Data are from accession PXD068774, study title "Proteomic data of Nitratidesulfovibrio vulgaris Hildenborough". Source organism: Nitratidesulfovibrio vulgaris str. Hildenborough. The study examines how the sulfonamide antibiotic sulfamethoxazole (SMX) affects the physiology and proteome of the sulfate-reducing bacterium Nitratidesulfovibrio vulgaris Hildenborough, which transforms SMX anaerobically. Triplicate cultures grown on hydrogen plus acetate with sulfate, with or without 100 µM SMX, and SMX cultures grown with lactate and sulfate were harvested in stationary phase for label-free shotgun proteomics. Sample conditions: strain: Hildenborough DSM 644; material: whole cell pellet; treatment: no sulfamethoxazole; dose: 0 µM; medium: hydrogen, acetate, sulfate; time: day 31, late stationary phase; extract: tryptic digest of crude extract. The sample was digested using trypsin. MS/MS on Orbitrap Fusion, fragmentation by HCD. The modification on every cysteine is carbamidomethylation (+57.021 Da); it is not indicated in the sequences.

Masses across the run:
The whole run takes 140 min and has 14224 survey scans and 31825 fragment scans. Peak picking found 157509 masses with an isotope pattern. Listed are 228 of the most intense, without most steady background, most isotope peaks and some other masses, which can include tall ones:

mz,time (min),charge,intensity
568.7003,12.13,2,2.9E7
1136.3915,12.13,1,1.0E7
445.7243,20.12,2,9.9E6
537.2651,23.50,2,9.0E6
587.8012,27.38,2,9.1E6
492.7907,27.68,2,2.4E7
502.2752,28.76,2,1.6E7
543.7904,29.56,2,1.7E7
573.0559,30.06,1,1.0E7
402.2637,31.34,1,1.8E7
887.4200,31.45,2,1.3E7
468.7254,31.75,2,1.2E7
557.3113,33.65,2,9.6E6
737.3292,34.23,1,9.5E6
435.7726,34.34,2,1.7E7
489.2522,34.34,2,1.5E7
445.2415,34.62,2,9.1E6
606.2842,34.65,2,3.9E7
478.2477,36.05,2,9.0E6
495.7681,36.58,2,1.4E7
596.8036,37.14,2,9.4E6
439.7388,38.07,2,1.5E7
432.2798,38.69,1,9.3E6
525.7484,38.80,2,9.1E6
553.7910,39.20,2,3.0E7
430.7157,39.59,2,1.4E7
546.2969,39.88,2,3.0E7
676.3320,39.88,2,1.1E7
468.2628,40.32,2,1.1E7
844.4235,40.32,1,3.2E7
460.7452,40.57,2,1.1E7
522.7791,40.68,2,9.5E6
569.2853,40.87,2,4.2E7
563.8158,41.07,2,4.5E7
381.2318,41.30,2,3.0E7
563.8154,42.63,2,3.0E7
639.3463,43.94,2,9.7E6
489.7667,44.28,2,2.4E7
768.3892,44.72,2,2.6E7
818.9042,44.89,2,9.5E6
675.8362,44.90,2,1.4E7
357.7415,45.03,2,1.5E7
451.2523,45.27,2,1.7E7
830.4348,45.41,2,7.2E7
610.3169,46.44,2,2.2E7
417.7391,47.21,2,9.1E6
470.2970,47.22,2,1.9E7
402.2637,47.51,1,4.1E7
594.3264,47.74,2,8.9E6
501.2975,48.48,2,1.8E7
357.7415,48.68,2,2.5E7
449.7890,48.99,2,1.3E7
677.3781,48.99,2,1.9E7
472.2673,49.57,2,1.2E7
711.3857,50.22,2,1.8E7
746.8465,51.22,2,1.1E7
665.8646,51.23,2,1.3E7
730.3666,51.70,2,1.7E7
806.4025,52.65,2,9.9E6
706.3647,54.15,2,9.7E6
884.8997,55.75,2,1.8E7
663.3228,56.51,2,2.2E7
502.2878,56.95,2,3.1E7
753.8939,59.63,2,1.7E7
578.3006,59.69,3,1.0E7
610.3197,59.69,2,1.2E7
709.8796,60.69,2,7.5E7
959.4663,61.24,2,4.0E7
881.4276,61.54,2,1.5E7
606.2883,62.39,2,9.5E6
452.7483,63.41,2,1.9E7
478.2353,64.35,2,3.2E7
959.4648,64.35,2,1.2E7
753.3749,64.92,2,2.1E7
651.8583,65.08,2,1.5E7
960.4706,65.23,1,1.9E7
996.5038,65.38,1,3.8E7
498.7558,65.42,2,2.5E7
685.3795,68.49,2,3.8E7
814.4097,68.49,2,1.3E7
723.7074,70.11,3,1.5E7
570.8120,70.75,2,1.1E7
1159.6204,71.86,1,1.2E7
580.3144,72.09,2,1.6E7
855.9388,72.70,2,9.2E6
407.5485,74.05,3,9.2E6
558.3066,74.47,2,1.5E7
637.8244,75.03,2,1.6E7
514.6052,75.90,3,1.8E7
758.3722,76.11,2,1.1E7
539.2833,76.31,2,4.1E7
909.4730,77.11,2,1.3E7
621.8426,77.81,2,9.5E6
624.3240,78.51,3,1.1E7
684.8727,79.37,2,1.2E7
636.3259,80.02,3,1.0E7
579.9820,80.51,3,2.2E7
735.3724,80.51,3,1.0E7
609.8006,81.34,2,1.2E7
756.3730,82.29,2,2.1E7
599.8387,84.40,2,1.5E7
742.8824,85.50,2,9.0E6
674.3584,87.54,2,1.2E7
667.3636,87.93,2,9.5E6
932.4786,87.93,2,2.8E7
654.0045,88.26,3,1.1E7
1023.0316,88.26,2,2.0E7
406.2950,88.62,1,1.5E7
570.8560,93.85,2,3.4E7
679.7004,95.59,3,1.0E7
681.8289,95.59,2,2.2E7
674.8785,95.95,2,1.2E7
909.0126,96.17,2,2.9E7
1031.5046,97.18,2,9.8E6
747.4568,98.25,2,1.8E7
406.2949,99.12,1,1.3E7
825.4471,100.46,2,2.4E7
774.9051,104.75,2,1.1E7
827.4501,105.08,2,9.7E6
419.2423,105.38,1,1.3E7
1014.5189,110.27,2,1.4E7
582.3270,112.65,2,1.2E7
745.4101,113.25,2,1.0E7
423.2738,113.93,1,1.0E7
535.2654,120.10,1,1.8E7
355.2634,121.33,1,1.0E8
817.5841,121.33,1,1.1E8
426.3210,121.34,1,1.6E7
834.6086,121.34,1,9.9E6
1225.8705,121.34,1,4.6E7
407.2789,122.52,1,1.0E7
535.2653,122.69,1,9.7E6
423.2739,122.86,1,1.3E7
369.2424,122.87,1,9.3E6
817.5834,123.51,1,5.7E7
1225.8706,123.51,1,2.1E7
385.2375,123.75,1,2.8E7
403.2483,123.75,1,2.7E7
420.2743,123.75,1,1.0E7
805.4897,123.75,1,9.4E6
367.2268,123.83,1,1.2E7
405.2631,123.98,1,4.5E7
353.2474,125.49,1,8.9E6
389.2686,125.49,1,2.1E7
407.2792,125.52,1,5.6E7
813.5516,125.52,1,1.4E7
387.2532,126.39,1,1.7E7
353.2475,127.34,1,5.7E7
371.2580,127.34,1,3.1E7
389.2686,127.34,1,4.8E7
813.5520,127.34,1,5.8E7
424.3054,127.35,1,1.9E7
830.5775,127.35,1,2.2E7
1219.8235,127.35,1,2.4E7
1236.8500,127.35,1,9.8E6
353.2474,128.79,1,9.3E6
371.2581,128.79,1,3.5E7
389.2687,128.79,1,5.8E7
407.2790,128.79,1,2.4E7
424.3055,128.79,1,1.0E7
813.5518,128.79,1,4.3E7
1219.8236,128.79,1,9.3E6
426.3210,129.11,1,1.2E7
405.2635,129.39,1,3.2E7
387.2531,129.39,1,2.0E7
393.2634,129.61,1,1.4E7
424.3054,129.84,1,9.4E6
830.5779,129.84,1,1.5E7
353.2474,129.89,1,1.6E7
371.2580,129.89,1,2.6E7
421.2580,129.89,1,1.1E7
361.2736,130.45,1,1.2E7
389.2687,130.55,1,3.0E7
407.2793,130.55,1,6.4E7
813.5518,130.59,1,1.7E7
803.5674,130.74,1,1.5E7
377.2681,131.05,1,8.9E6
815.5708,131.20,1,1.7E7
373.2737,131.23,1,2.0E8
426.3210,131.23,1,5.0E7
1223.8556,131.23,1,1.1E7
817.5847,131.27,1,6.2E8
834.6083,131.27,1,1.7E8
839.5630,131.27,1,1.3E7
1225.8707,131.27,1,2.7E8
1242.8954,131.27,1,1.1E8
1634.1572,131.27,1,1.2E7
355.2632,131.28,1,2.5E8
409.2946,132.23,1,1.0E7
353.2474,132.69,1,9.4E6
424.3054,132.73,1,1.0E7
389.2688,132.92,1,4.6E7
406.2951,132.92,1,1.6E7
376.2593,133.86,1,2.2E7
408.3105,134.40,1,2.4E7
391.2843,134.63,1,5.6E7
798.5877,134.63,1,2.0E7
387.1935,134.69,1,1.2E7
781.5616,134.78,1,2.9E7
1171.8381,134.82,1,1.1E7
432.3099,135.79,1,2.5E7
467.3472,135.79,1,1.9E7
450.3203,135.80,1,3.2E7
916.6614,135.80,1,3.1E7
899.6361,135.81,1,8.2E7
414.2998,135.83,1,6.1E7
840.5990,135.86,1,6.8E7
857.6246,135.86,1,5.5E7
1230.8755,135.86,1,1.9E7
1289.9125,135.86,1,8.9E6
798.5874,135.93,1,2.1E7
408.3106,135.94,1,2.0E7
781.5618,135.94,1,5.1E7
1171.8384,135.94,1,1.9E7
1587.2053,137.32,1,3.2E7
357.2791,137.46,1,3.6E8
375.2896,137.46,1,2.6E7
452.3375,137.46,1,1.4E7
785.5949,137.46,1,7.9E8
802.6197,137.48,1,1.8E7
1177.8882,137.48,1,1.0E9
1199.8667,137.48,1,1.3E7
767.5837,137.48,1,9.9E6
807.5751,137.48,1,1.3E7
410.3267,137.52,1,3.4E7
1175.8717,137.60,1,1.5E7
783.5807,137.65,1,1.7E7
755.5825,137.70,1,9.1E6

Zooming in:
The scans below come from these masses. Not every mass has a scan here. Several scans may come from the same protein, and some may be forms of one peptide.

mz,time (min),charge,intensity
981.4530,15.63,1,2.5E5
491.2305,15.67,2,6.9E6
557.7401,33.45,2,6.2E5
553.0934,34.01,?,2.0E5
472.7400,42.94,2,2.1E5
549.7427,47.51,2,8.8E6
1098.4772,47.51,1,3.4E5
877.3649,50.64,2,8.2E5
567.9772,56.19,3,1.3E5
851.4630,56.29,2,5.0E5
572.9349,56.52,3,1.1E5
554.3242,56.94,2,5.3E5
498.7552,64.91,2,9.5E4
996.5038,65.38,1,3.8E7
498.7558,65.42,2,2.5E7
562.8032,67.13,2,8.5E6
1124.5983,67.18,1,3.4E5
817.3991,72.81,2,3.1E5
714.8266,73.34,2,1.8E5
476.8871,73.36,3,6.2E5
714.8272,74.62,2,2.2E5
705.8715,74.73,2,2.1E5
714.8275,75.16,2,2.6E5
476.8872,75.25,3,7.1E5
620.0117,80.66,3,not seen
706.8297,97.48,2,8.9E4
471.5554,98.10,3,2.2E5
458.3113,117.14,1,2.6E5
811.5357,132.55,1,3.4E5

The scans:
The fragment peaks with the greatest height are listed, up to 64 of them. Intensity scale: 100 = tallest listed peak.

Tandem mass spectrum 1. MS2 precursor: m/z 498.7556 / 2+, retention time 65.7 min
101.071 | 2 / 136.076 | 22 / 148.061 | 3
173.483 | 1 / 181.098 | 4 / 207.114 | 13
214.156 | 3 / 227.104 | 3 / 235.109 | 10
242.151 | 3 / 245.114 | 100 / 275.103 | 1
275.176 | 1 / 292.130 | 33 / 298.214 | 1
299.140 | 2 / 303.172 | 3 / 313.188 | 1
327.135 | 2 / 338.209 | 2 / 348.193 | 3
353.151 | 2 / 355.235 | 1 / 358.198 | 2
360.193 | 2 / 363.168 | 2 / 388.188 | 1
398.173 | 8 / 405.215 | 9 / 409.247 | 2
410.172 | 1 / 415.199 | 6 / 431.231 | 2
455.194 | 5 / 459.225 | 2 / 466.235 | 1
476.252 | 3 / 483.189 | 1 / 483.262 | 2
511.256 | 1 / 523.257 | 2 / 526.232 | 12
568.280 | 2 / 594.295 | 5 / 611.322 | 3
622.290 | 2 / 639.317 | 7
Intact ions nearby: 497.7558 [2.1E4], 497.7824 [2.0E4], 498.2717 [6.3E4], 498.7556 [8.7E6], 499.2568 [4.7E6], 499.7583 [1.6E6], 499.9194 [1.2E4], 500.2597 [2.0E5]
Fragment assignments: 101.071 immonium Q, 136.076 immonium Y, 148.061 y(1), 207.114 a(2), 214.156 int(QI-CO), 227.104 y(2)-H2O, 235.109 b(2), 242.151 int(QI), 245.114 y(2), 292.130 int(YQ), 299.140 int(YY-CO), 327.135 int(YY), 355.235 int(QII), 358.198 y(3), 398.173 b(3), 405.215 int(YQI), 455.194 int(YYQ), 526.232 b(4), 568.280 int(YYQI), 611.322 a(5), 622.290 b(5)-NH3, 639.317 b(5)
Candidates: {"AYYQIIPE": "99%"}

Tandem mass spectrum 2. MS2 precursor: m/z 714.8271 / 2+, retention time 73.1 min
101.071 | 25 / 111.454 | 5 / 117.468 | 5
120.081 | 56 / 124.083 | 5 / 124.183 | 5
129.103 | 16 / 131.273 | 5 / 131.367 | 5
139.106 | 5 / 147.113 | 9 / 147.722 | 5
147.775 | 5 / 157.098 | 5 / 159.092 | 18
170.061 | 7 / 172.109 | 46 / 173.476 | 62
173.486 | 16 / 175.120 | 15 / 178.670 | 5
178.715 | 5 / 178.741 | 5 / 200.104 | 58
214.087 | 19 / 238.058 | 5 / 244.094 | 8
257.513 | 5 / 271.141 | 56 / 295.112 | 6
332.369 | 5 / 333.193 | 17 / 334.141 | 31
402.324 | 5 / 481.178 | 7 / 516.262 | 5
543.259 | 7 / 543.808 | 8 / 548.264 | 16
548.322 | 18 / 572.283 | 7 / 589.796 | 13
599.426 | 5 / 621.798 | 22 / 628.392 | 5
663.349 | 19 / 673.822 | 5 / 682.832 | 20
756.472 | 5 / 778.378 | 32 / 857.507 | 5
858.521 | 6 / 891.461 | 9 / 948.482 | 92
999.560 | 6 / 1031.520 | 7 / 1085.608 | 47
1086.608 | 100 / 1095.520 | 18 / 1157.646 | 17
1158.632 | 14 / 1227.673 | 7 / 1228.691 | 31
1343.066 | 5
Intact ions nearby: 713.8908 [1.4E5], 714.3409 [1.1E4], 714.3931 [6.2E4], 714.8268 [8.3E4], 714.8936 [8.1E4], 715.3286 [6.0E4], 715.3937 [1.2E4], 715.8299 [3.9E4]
Fragment assignments: 120.081 immonium F, 129.103 y(1)-H2O, 147.113 y(1), 159.092 immonium W, 333.193 y(2), 334.141 b(3), 481.178 b(4), 516.262 y(9)-CH4SO 2+, 548.264 y(9) 2+, 548.322 y(4), 589.796 y(10)-CH4SO 2+, 621.798 y(10) 2+, 663.349 y(5), 682.832 precursor-CH4SO 2+, 778.378 y(6), 891.461 y(7), 948.482 y(8), 1031.520 y(9)-CH4SO, 1095.520 y(9)
Candidates: {"ADFM(+15.99)GLDDSKWK": "99%"}

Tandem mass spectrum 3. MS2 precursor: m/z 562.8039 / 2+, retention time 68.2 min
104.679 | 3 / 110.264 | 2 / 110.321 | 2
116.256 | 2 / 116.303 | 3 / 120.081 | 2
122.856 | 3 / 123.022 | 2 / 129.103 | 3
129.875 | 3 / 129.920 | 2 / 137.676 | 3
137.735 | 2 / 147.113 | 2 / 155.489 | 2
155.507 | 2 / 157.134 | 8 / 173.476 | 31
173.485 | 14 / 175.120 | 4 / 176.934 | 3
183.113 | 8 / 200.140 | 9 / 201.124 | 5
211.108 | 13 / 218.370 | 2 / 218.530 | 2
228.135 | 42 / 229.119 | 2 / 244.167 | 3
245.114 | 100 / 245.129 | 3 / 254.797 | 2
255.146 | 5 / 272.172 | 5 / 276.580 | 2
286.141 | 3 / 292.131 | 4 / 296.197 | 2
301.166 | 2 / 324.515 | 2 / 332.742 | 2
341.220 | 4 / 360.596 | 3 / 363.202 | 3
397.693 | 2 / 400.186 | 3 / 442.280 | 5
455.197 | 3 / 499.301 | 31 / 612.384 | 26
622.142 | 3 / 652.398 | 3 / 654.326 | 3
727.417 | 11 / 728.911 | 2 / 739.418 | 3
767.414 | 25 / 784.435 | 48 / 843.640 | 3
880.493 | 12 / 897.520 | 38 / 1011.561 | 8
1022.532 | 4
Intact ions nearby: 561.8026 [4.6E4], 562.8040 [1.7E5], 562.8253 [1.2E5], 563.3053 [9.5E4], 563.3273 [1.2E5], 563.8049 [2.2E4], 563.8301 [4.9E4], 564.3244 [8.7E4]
Relative to scan 1, this peptide measures about 128.10 Da heavier. The peaks in common include that scan's y(2). Shifted by that mass: that scan's b(2) to 363.202 (b(3) here), b(4) to 654.326 (b(5) here), b(5) to 767.414 (b(6) here).
Fragment assignments: 183.113 b(2)-NH3, 200.140 b(2), 245.114 y(2), 363.202 b(3), 455.197 int(YYQ), 654.326 b(5), 739.418 a(6), 767.414 b(6), 880.493 b(7)
Candidates: {"KAYYQIIPE": "98%"}
Probably co-isolated: LNLGDIGGIPR (2+), giving 175.120 y(1), 228.135 b(2), 272.172 y(2), 341.220 b(3), 442.280 y(4), 499.301 y(5), 612.384 y(6), 784.435 y(8), 897.520 y(9), 1011.561 y(10)

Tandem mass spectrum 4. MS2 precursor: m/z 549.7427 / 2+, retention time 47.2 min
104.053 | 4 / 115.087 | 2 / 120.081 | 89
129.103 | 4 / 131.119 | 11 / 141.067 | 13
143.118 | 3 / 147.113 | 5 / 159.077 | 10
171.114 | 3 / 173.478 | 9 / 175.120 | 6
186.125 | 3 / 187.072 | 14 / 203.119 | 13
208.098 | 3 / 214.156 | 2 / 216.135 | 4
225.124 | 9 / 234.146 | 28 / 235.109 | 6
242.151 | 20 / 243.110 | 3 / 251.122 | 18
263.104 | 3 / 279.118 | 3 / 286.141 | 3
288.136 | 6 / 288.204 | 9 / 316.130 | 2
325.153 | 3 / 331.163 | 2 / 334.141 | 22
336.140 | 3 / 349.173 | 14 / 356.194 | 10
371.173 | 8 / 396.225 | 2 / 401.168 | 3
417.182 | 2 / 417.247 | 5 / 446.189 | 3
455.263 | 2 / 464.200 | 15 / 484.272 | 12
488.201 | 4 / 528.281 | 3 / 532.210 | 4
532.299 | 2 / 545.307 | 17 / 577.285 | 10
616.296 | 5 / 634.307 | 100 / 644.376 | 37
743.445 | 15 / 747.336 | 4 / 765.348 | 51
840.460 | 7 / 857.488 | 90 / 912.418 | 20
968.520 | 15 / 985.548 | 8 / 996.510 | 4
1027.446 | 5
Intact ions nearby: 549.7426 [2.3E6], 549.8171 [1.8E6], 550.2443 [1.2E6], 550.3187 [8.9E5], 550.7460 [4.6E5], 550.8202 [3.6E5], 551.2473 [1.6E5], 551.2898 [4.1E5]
Compared with scan 2, this peptide measures about 330.17 Da lighter. The peaks in common include scan 2's b(3) and y(1). Moved by the same mass: that scan's y(9) to 765.348 (y(7) here).
Fragment assignments: 104.053 immonium M, 120.081 immonium F, 129.103 y(1)-H2O, 143.118 int(GL-CO), 147.113 y(1), 159.077 a(2), 171.114 int(GL), 187.072 b(2), 216.135 y(2)-H2O, 234.146 y(2), 235.109 int(DF-CO), 251.122 int(FM-CO), 263.104 int(DF), 279.118 int(FM), 286.141 int(GLD), 316.130 b(3)-H2O, 331.163 y(3)-H2O, 334.141 b(3), 336.140 int(FMG), 349.173 y(3), 401.168 int(GLDD), 417.182 int(MGLD), 446.189 y(4)-H2O, 464.200 y(4), 577.285 y(5), 616.296 y(6)-H2O, 634.307 y(6), 747.336 y(7)-H2O, 765.348 y(7), 912.418 y(8), 1027.446 y(9)
Candidates: {"ADFMGLDDSK": "99%"}
Probably co-isolated: IQNVVQELR (2+), giving 175.120 y(1), 242.151 b(2), 288.204 y(2), 356.194 b(3), 417.247 y(3), 455.263 b(4), 545.307 y(4), 644.376 y(5), 743.445 y(6), 857.488 y(7), 985.548 y(8)

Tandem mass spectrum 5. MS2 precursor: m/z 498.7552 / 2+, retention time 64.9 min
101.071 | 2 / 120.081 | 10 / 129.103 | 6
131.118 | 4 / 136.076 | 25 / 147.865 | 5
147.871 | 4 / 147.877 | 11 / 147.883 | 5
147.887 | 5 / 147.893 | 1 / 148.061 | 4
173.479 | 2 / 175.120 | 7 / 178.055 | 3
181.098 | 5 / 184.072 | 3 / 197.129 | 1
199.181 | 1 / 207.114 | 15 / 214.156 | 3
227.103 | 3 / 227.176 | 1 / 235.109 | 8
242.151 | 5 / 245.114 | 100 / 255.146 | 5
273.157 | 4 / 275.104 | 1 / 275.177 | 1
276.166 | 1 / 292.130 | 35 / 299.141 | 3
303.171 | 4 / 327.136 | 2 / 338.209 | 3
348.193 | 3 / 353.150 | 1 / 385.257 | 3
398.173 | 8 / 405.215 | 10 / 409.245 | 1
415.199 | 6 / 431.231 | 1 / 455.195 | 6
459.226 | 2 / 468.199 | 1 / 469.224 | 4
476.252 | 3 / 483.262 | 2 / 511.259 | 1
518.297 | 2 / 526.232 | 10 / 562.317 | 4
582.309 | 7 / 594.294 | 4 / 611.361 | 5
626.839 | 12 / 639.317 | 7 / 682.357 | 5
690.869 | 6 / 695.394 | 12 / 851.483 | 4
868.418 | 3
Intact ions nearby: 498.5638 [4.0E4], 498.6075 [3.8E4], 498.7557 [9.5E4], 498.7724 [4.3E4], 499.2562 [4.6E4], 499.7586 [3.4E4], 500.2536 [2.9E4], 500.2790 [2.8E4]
Same precursor as scan 1. The peaks in common include that scan's b(2), b(3), b(4), b(5), y(1) and y(2).
Fragment assignments: 101.071 immonium Q, 136.076 immonium Y, 148.061 y(1), 199.181 int(II-CO), 207.114 a(2), 214.156 int(QI-CO), 227.103 y(2)-H2O, 227.176 int(II), 235.109 b(2), 242.151 int(QI), 245.114 y(2), 292.130 int(YQ), 299.141 int(YY-CO), 327.136 int(YY), 398.173 b(3), 405.215 int(YQI), 455.195 int(YYQ), 518.297 int(YQII), 526.232 b(4), 639.317 b(5)
Candidates: {"AYYQIIPE": "99%"}

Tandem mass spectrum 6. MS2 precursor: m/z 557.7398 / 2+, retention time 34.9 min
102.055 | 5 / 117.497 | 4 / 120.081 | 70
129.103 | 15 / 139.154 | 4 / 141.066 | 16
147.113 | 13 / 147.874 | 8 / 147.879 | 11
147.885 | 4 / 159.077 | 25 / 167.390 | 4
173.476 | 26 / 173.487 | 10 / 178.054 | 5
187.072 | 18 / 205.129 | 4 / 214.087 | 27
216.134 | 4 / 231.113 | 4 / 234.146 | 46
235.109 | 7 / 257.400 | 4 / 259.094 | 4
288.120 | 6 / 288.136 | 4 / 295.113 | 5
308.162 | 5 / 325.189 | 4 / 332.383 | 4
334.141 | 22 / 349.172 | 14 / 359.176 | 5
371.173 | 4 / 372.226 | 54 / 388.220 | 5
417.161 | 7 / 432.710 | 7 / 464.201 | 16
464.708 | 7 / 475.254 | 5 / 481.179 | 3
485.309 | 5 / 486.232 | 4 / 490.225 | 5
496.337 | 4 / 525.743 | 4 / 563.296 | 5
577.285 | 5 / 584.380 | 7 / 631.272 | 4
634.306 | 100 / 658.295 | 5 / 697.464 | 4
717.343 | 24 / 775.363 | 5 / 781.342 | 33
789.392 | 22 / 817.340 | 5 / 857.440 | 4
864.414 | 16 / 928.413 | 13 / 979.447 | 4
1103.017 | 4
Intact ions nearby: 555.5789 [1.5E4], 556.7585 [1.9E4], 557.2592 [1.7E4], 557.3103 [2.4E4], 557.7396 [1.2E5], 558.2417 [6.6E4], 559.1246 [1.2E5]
Against scan 4, the neutral mass is about 15.99 Da heavier. The peaks in common include that scan's b(2), b(3), y(1), y(2), y(3), y(4), y(5) and y(6). Shifted by that mass: scan 4's y(7) to 781.342, y(8) to 928.413.
Fragment assignments: 120.081 immonium F, 129.103 y(1)-H2O, 147.113 y(1), 159.077 a(2), 187.072 b(2), 216.134 y(2)-H2O, 234.146 y(2), 295.113 int(FM(+15.99)), 334.141 b(3), 349.172 y(3), 432.710 y(8)-CH4SO 2+, 464.201 y(4), 464.708 y(8) 2+, 481.179 b(4), 525.743 precursor-CH4SO 2+, 577.285 y(5), 634.306 y(6), 717.343 y(7)-CH4SO, 781.342 y(7), 817.340 b(8)-CH4SO, 864.414 y(8)-CH4SO, 928.413 y(8), 979.447 y(9)-CH4SO
Candidates: {"ADFM(+15.99)GLDDSK": "99%"}

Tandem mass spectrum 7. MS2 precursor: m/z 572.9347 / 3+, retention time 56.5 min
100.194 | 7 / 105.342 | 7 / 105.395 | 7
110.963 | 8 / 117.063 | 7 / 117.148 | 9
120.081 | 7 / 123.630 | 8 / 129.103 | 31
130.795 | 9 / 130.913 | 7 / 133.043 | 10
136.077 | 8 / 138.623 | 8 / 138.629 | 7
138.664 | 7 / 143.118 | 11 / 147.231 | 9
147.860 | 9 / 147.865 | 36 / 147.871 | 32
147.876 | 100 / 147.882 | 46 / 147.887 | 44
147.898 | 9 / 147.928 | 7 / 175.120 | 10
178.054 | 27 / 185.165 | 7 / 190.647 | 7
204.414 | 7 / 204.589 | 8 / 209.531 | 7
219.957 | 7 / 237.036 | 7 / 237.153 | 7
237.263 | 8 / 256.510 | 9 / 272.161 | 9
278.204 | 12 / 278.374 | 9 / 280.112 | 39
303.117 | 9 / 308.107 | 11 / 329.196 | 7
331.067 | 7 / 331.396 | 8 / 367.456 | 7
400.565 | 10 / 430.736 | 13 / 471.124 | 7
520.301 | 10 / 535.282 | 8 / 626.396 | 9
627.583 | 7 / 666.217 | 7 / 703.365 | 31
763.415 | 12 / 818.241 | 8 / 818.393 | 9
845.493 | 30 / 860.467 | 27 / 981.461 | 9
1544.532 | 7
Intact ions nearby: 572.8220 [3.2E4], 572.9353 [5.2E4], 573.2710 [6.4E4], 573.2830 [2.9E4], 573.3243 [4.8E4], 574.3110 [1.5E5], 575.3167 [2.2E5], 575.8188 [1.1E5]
Fragment assignments: 120.081 immonium F, 129.103 y(1)-H2O, 133.043 a(1), 136.077 immonium Y, 280.112 a(2), 308.107 b(2), 535.282 y(5), 703.365 y(7), 818.393 y(8), 981.461 y(9)
Candidates: {"CFVNSKYDPATGETK": "90%"}

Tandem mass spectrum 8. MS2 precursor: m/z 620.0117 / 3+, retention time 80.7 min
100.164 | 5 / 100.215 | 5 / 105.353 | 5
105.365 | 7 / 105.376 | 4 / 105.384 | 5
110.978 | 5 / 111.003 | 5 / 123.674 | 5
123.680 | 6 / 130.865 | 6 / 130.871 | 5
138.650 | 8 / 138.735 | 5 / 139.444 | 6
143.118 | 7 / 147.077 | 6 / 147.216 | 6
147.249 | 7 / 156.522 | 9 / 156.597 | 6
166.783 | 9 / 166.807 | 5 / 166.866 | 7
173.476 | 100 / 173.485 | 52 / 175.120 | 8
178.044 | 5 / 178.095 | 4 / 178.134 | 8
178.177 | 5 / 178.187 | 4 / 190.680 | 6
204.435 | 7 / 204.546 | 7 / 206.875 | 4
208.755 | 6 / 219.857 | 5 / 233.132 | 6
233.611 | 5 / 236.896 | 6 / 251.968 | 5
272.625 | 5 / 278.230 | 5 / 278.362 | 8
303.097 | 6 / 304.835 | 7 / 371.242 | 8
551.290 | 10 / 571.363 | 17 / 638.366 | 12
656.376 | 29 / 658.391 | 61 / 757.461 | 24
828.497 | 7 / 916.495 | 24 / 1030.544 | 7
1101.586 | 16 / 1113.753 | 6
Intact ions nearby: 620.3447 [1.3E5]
Fragment assignments: 175.120 y(1), 371.242 y(3), 551.290 b(10) 2+, 571.363 y(5), 638.366 b(6)-H2O, 656.376 b(6), 658.391 y(6), 757.461 y(7), 828.497 y(8), 916.495 b(8), 1030.544 b(9), 1101.586 b(10)
Candidates: {"RLIEGSPYNAVSTVPVR": "99%"}

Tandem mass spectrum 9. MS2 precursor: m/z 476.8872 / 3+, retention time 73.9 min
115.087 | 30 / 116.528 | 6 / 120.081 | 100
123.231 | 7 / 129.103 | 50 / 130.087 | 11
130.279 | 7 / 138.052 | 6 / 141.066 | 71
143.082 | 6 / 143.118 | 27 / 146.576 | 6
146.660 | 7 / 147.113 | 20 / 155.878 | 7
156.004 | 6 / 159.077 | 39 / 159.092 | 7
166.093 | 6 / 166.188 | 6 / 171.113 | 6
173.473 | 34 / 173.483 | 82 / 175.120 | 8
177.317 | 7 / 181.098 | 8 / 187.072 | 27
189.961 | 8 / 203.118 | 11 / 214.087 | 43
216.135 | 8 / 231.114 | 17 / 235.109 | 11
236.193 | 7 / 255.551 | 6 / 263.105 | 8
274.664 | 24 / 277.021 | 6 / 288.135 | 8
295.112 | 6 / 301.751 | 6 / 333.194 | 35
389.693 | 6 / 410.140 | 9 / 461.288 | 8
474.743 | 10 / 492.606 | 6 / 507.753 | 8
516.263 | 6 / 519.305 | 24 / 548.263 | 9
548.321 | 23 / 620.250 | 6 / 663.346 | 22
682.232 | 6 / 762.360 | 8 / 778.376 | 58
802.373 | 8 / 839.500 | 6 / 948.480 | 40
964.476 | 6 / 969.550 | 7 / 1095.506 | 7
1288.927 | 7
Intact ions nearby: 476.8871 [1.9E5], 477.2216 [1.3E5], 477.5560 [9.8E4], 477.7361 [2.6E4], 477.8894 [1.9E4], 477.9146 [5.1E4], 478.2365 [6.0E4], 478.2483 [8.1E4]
The same neutral mass as scan 2, in a different charge state. Recurring here: that scan's y(1), y(2), y(4), y(5), y(6), y(8) and y(9) 2+.
Fragment assignments: 120.081 immonium F, 129.103 y(1)-H2O, 130.087 y(1)-NH3, 143.118 int(GL-CO), 147.113 y(1), 159.077 a(2), 159.092 immonium W, 171.113 int(GL), 187.072 b(2), 216.135 int(SK), 235.109 int(DF-CO), 263.105 int(DF), 274.664 y(4) 2+, 295.112 int(FM(+15.99)), 333.194 y(2), 389.693 y(6) 2+, 410.140 int(DFM(+15.99)), 461.288 y(3), 474.743 y(8) 2+, 516.263 y(9)-CH4SO 2+, 548.263 y(9) 2+, 548.321 y(4), 663.346 y(5), 778.376 y(6), 948.480 y(8)
Candidates: {"ADFM(+15.99)GLDDSKWK": "99%"}

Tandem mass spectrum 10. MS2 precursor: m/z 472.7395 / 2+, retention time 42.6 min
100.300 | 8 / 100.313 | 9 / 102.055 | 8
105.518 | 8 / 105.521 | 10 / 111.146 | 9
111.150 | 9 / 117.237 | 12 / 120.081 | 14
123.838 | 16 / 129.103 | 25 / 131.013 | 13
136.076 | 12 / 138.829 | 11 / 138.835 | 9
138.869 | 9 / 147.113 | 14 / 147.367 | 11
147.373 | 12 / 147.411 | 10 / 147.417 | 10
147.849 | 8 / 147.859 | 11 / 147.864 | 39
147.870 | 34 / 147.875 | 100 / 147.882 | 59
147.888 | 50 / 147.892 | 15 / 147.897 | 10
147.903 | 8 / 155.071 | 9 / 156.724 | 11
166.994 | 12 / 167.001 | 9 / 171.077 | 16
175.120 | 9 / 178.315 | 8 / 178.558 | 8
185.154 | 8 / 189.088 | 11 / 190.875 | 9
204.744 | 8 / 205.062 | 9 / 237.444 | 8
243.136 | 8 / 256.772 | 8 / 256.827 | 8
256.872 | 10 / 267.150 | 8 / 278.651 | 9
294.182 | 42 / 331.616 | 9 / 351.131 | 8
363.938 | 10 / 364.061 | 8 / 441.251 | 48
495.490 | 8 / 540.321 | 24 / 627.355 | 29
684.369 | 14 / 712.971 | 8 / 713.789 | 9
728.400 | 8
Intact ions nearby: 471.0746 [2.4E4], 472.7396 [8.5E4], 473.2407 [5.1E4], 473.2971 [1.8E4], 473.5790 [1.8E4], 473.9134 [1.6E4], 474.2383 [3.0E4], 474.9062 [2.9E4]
Fragment assignments: 102.055 a(1), 120.081 immonium F, 129.103 y(1)-H2O, 147.113 y(1), 189.088 a(2), 294.182 y(2), 441.251 y(3), 540.321 y(4), 627.355 y(5), 728.400 y(6)
Candidates: {"ESTSVFFK": "99%"}

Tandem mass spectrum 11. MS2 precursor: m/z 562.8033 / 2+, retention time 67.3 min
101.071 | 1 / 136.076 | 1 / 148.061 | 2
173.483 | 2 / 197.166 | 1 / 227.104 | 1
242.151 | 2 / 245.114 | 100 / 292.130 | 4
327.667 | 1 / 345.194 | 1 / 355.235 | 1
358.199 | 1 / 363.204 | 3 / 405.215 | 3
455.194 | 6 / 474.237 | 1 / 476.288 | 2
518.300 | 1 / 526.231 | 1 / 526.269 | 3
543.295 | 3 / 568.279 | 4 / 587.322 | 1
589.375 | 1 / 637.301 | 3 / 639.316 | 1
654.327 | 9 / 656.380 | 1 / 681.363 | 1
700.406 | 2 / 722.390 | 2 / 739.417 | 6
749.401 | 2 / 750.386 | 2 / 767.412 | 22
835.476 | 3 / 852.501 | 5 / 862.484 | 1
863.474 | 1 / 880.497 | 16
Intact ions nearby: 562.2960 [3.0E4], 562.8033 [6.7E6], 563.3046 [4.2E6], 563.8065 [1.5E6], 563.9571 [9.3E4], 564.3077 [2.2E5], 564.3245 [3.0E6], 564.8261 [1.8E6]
Same precursor as scan 3. Recurring here: scan 3's b(3), b(5), b(6), b(7) and y(2).
Fragment assignments: 101.071 immonium Q, 136.076 immonium Y, 148.061 y(1), 227.104 y(2)-H2O, 242.151 int(QI), 245.114 y(2), 292.130 int(YQ), 327.667 b(5) 2+, 345.194 b(3)-H2O, 355.235 int(QII), 358.199 y(3), 363.204 b(3), 405.215 int(YQI), 455.194 int(YYQ), 518.300 int(YQII), 526.231 int(AYYQ), 526.269 b(4), 568.279 int(YYQI), 637.301 b(5)-NH3, 654.327 b(5), 739.417 a(6), 749.401 b(6)-H2O, 750.386 b(6)-NH3, 767.412 b(6), 852.501 a(7), 862.484 b(7)-H2O, 863.474 b(7)-NH3, 880.497 b(7)
Candidates: {"KAYYQIIPE": "99%"}

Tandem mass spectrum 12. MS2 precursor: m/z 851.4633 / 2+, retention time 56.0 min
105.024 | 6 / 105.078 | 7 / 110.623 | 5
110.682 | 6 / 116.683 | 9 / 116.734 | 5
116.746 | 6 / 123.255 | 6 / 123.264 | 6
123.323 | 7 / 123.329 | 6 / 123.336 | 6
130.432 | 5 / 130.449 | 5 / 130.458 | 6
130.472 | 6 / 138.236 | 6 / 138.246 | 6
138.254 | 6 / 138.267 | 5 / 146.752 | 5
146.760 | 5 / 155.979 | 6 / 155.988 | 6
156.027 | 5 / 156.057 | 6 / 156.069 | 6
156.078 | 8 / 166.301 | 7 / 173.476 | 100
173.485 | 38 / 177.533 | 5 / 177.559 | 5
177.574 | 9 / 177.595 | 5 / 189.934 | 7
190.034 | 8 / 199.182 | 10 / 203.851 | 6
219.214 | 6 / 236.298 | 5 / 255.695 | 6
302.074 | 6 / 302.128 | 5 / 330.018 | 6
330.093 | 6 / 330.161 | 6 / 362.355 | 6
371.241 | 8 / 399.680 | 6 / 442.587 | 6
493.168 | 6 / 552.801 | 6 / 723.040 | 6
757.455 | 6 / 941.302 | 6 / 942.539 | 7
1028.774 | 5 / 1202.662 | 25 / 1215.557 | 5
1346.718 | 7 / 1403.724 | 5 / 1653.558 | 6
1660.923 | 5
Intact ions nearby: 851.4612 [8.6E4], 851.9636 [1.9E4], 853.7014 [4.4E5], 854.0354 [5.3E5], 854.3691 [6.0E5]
Fragment assignments: 199.182 a(2), 371.241 y(3), 757.455 y(7), 942.539 y(9), 1202.662 y(11), 1346.718 y(13)
Candidates: {"LIEGSPYNAVSTVPVR": "90%"}

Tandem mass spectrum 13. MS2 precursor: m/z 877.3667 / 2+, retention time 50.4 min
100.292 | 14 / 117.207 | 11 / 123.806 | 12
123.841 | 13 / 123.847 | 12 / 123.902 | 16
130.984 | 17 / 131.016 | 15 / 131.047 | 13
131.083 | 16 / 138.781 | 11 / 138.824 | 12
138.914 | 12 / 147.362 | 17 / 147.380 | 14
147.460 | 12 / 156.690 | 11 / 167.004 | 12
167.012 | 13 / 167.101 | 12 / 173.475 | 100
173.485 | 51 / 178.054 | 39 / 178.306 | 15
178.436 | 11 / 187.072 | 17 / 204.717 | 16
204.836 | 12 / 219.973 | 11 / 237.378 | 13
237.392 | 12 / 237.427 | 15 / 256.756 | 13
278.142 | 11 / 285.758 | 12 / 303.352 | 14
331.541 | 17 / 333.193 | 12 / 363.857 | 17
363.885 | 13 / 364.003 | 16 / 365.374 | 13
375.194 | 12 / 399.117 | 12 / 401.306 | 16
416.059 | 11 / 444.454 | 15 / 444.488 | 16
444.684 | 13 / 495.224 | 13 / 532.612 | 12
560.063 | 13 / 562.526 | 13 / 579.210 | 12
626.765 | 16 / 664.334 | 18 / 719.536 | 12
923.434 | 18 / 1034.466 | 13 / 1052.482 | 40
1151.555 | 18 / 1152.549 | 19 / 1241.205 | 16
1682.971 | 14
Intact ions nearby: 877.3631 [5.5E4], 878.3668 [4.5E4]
Fragment assignments: 187.072 b(2), 333.193 y(2), 399.117 b(4)-H2O, 664.334 y(5), 923.434 y(7), 1034.466 y(8)-H2O, 1052.482 y(8), 1151.555 y(9), 1152.549 y(9) isotope
Candidates: {"ADDDGEVECVTTEWK": "90%"}

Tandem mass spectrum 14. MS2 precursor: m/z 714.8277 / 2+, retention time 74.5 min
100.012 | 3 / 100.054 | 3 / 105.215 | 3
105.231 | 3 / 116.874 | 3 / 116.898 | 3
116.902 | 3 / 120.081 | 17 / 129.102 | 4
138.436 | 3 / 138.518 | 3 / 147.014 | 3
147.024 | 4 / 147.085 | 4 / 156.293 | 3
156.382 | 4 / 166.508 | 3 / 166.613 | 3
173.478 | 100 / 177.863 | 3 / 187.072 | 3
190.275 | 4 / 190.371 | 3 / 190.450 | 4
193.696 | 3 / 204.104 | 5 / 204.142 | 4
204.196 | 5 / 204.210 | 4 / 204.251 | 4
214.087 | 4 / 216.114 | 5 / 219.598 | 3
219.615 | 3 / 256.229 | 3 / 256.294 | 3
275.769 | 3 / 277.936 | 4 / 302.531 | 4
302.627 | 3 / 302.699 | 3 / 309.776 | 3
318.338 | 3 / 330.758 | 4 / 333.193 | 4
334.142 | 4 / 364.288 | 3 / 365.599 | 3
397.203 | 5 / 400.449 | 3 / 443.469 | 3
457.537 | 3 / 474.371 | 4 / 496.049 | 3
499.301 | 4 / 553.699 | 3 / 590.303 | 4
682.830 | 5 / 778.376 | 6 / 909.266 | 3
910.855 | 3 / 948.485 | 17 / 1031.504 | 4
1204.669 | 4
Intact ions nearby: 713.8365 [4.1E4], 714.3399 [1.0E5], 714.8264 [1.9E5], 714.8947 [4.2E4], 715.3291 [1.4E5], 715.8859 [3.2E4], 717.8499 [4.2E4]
Same neutral mass as scan 9, in a different charge state. Recurring here: that scan's b(2), y(2), y(6) and y(8).
Fragment assignments: 120.081 immonium F, 129.102 y(1)-H2O, 187.072 b(2), 333.193 y(2), 334.142 b(3), 682.830 precursor-CH4SO 2+, 778.376 y(6), 948.485 y(8)
Candidates: {"ADFM(+15.99)GLDDSKWK": "90%"}

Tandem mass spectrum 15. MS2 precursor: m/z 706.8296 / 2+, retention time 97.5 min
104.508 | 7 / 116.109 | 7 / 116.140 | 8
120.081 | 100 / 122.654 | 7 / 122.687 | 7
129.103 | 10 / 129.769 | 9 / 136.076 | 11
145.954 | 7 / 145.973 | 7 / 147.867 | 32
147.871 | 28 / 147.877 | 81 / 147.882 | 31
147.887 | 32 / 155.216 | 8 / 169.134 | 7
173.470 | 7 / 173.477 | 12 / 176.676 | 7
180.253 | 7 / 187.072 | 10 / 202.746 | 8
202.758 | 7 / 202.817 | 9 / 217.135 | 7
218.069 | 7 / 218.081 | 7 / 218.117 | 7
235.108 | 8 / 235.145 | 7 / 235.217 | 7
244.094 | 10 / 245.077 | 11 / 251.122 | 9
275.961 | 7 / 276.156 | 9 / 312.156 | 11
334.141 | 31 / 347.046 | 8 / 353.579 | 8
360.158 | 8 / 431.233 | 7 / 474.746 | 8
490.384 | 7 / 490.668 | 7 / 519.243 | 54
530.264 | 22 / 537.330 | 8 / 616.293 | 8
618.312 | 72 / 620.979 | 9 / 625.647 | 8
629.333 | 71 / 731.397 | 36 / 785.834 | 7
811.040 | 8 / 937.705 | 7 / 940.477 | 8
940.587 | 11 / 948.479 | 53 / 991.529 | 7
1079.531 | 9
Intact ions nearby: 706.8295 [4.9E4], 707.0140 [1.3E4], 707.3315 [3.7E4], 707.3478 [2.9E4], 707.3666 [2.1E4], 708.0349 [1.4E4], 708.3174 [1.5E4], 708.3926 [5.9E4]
Compared with scan 2, the neutral mass is about 15.99 Da lighter. Recurring here: scan 2's b(3) and y(8). Shifted by that mass: that scan's y(9) to 1079.531.
Fragment assignments: 120.081 immonium F, 129.103 y(1)-H2O, 187.072 b(2), 334.141 b(3), 474.746 y(8) 2+, 948.479 y(8), 1079.531 y(9)
Candidates: {"ADFMGLDDSKWK": "90%"}

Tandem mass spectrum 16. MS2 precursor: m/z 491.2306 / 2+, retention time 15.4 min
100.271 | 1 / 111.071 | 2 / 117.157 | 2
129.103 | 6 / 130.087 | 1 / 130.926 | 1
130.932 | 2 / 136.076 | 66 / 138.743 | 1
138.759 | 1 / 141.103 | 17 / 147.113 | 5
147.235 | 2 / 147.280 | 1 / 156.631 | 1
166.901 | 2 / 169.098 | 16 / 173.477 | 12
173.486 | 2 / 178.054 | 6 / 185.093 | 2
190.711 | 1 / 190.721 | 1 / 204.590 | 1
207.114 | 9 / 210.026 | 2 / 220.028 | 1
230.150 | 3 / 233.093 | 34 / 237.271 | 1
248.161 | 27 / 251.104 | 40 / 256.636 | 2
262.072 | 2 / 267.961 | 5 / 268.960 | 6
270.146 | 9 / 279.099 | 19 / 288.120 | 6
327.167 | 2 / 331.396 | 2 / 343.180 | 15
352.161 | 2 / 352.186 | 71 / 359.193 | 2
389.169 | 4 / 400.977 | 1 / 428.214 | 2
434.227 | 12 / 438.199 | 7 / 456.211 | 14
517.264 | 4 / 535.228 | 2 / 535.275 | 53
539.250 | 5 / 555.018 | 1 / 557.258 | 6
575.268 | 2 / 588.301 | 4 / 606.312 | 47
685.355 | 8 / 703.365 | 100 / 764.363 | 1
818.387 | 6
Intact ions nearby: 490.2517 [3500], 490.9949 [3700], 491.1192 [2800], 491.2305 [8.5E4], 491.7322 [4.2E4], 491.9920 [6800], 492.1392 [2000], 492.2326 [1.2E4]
Compared with scan 7, the neutral mass is about 735.34 Da lighter. Shared peaks include that scan's y(5), y(7) and y(8).
Fragment assignments: 129.103 y(1)-H2O, 130.087 y(1)-NH3, 136.076 immonium Y, 141.103 int(PA-CO), 147.113 y(1), 169.098 int(PA), 230.150 y(2)-H2O, 248.161 y(2), 251.104 a(2), 270.146 int(PAT), 279.099 b(2), 288.120 int(TGE), 327.167 int(PATG), 343.180 y(7)-H2O 2+, 352.186 y(7) 2+, 359.193 y(3)-H2O, 389.169 int(TGET), 434.227 y(4), 456.211 int(PATGE), 517.264 y(5)-H2O, 535.275 y(5), 557.258 int(PATGET), 588.301 y(6)-H2O, 606.312 y(6), 685.355 y(7)-H2O, 703.365 y(7), 818.387 y(8)
Candidates: {"YDPATGETK": "99%"}

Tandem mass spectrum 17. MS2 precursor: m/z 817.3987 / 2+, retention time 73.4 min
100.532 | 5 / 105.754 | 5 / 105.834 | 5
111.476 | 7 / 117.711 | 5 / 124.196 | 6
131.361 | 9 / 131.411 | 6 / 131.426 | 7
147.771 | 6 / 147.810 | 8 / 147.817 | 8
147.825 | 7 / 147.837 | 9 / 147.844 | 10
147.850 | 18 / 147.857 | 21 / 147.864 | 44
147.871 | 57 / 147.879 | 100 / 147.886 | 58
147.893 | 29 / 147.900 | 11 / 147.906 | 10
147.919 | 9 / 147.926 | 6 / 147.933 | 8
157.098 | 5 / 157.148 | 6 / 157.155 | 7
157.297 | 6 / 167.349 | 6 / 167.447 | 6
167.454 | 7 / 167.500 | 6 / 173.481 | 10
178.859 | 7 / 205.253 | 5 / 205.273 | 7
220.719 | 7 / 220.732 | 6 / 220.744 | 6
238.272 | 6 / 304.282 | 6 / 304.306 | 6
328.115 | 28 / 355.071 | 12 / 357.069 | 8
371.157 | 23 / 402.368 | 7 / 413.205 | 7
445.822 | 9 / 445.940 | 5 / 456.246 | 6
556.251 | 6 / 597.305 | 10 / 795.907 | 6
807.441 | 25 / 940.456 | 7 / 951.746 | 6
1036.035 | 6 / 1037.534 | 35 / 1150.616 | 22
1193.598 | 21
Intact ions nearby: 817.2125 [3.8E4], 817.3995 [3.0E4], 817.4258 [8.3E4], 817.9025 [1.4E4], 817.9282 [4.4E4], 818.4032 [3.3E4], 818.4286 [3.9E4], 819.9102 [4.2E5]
Fragment assignments: 328.115 b(3), 597.305 y(11) 2+, 940.456 y(8), 1193.598 y(11)
Candidates: {"DPDIPGVACYISQAK": "60%", "something else": "40%"}

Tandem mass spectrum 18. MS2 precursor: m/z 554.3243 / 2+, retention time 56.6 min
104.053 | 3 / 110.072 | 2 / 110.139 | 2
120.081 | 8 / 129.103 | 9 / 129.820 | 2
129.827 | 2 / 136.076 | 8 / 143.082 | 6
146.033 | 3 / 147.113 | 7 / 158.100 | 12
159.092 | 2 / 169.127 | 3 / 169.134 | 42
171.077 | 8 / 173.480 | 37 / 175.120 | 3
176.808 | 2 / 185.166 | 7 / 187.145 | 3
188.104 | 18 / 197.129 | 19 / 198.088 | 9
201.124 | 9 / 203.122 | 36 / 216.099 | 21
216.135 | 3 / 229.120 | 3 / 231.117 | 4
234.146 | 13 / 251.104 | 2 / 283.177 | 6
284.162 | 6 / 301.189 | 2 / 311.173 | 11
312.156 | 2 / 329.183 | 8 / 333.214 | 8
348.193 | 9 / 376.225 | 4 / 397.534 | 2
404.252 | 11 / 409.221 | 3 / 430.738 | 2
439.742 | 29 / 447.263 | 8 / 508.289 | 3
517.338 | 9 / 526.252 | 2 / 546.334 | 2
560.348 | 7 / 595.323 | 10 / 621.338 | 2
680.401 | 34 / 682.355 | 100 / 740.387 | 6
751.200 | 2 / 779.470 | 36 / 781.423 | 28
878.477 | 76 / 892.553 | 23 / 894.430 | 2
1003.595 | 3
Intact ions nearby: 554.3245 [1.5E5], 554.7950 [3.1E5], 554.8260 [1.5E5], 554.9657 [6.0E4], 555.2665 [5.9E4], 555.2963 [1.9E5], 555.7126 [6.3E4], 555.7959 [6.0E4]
Fragment assignments: 129.103 y(1)-H2O, 136.076 immonium Y, 147.113 y(1), 188.104 a(2), 198.088 b(2)-H2O, 216.099 b(2), 216.135 y(2)-H2O, 234.146 y(2), 301.189 a(3), 311.173 b(3)-H2O, 312.156 b(3)-NH3, 329.183 b(3), 333.214 y(3), 348.193 int(YLA), 376.225 int(LVY), 404.252 y(4), 447.263 int(VYLA), 517.338 y(5), 680.401 y(6), 779.470 y(7), 892.553 y(8)
Candidates: {"NTLVYLAVSK": "99%"}

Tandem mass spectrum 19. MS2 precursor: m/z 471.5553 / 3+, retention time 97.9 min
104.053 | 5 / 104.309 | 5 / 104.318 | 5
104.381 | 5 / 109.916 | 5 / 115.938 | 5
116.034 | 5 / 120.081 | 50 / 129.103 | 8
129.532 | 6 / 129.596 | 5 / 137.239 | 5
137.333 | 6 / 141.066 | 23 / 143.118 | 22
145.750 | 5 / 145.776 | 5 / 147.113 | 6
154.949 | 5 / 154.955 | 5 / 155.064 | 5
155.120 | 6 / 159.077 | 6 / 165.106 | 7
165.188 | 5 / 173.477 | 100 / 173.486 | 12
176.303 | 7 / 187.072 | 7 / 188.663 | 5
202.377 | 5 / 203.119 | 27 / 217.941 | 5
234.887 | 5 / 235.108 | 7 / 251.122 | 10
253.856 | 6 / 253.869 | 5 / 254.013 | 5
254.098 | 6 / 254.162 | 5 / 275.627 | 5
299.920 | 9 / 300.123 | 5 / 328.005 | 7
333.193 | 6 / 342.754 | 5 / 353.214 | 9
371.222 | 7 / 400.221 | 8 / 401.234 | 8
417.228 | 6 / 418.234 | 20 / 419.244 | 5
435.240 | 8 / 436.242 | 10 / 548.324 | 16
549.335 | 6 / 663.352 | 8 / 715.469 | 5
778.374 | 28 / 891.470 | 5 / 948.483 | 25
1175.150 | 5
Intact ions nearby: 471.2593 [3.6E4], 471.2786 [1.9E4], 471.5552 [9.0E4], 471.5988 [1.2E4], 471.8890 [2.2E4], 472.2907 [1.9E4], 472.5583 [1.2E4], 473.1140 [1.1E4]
Relative to scan 2, the neutral mass is about 16.00 Da lighter. Recurring here: that scan's y(1), y(2), y(4), y(5), y(6), y(7) and y(8).
Fragment assignments: 104.053 immonium M, 120.081 immonium F, 129.103 y(1)-H2O, 147.113 y(1), 159.077 a(2), 187.072 b(2), 333.193 y(2), 548.324 y(4), 663.352 y(5), 778.374 y(6), 891.470 y(7), 948.483 y(8)
Candidates: {"ADFMGLDDSKWK": "99%"}

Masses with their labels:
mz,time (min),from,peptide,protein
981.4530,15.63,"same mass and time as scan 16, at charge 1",YDPATGETK,aprA
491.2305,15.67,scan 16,YDPATGETK,aprA
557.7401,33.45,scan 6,ADFM(+15.99)GLDDSK,aprA
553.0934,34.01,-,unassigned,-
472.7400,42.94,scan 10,ESTSVFFK,creA
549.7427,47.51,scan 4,ADFMGLDDSK,aprA
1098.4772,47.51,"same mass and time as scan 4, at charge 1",ADFMGLDDSK,aprA
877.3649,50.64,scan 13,ADDDGEVECVTTEWK,creA
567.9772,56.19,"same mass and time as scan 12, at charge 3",LIEGSPYNAVSTVPVR,creA
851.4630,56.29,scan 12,LIEGSPYNAVSTVPVR,creA
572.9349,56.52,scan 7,CFVNSKYDPATGETK,aprA
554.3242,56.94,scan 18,NTLVYLAVSK,creA
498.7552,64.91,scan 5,AYYQIIPE,aprA
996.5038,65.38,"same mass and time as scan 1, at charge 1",AYYQIIPE,aprA
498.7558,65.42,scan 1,AYYQIIPE,aprA
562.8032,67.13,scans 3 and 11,KAYYQIIPE,aprA
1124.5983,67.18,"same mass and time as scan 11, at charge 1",KAYYQIIPE,aprA
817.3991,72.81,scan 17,DPDIPGVACYISQAK (uncertain),"creA, if the peptide is right"
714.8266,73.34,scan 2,ADFM(+15.99)GLDDSKWK,aprA
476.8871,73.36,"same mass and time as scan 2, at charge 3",ADFM(+15.99)GLDDSKWK,aprA
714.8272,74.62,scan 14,ADFM(+15.99)GLDDSKWK,aprA
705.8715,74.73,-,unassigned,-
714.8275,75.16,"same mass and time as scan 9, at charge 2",ADFM(+15.99)GLDDSKWK,aprA
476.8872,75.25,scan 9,ADFM(+15.99)GLDDSKWK,aprA
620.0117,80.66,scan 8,RLIEGSPYNAVSTVPVR,creA
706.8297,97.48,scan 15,ADFMGLDDSKWK,aprA
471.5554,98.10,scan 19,ADFMGLDDSKWK,aprA
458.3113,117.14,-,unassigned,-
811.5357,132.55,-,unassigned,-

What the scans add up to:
- Scans 1, 2, 3, 4, 5, 6, 7, 9, 11, 14, 15, 16 and 19: 6 peptides of Adenylyl-sulphate reductase, alpha subunit (aprA, Q72DT2). These scans cover residues 626-652 and 656-664 of its 664 residues.
- Scans 8, 10, 12, 13 and 18: 5 peptides of CreA protein (creA, Q72EK5). These scans cover residues 9-23, 94-101 and 114-140 of its 141 residues. Scan 17 may belong here too.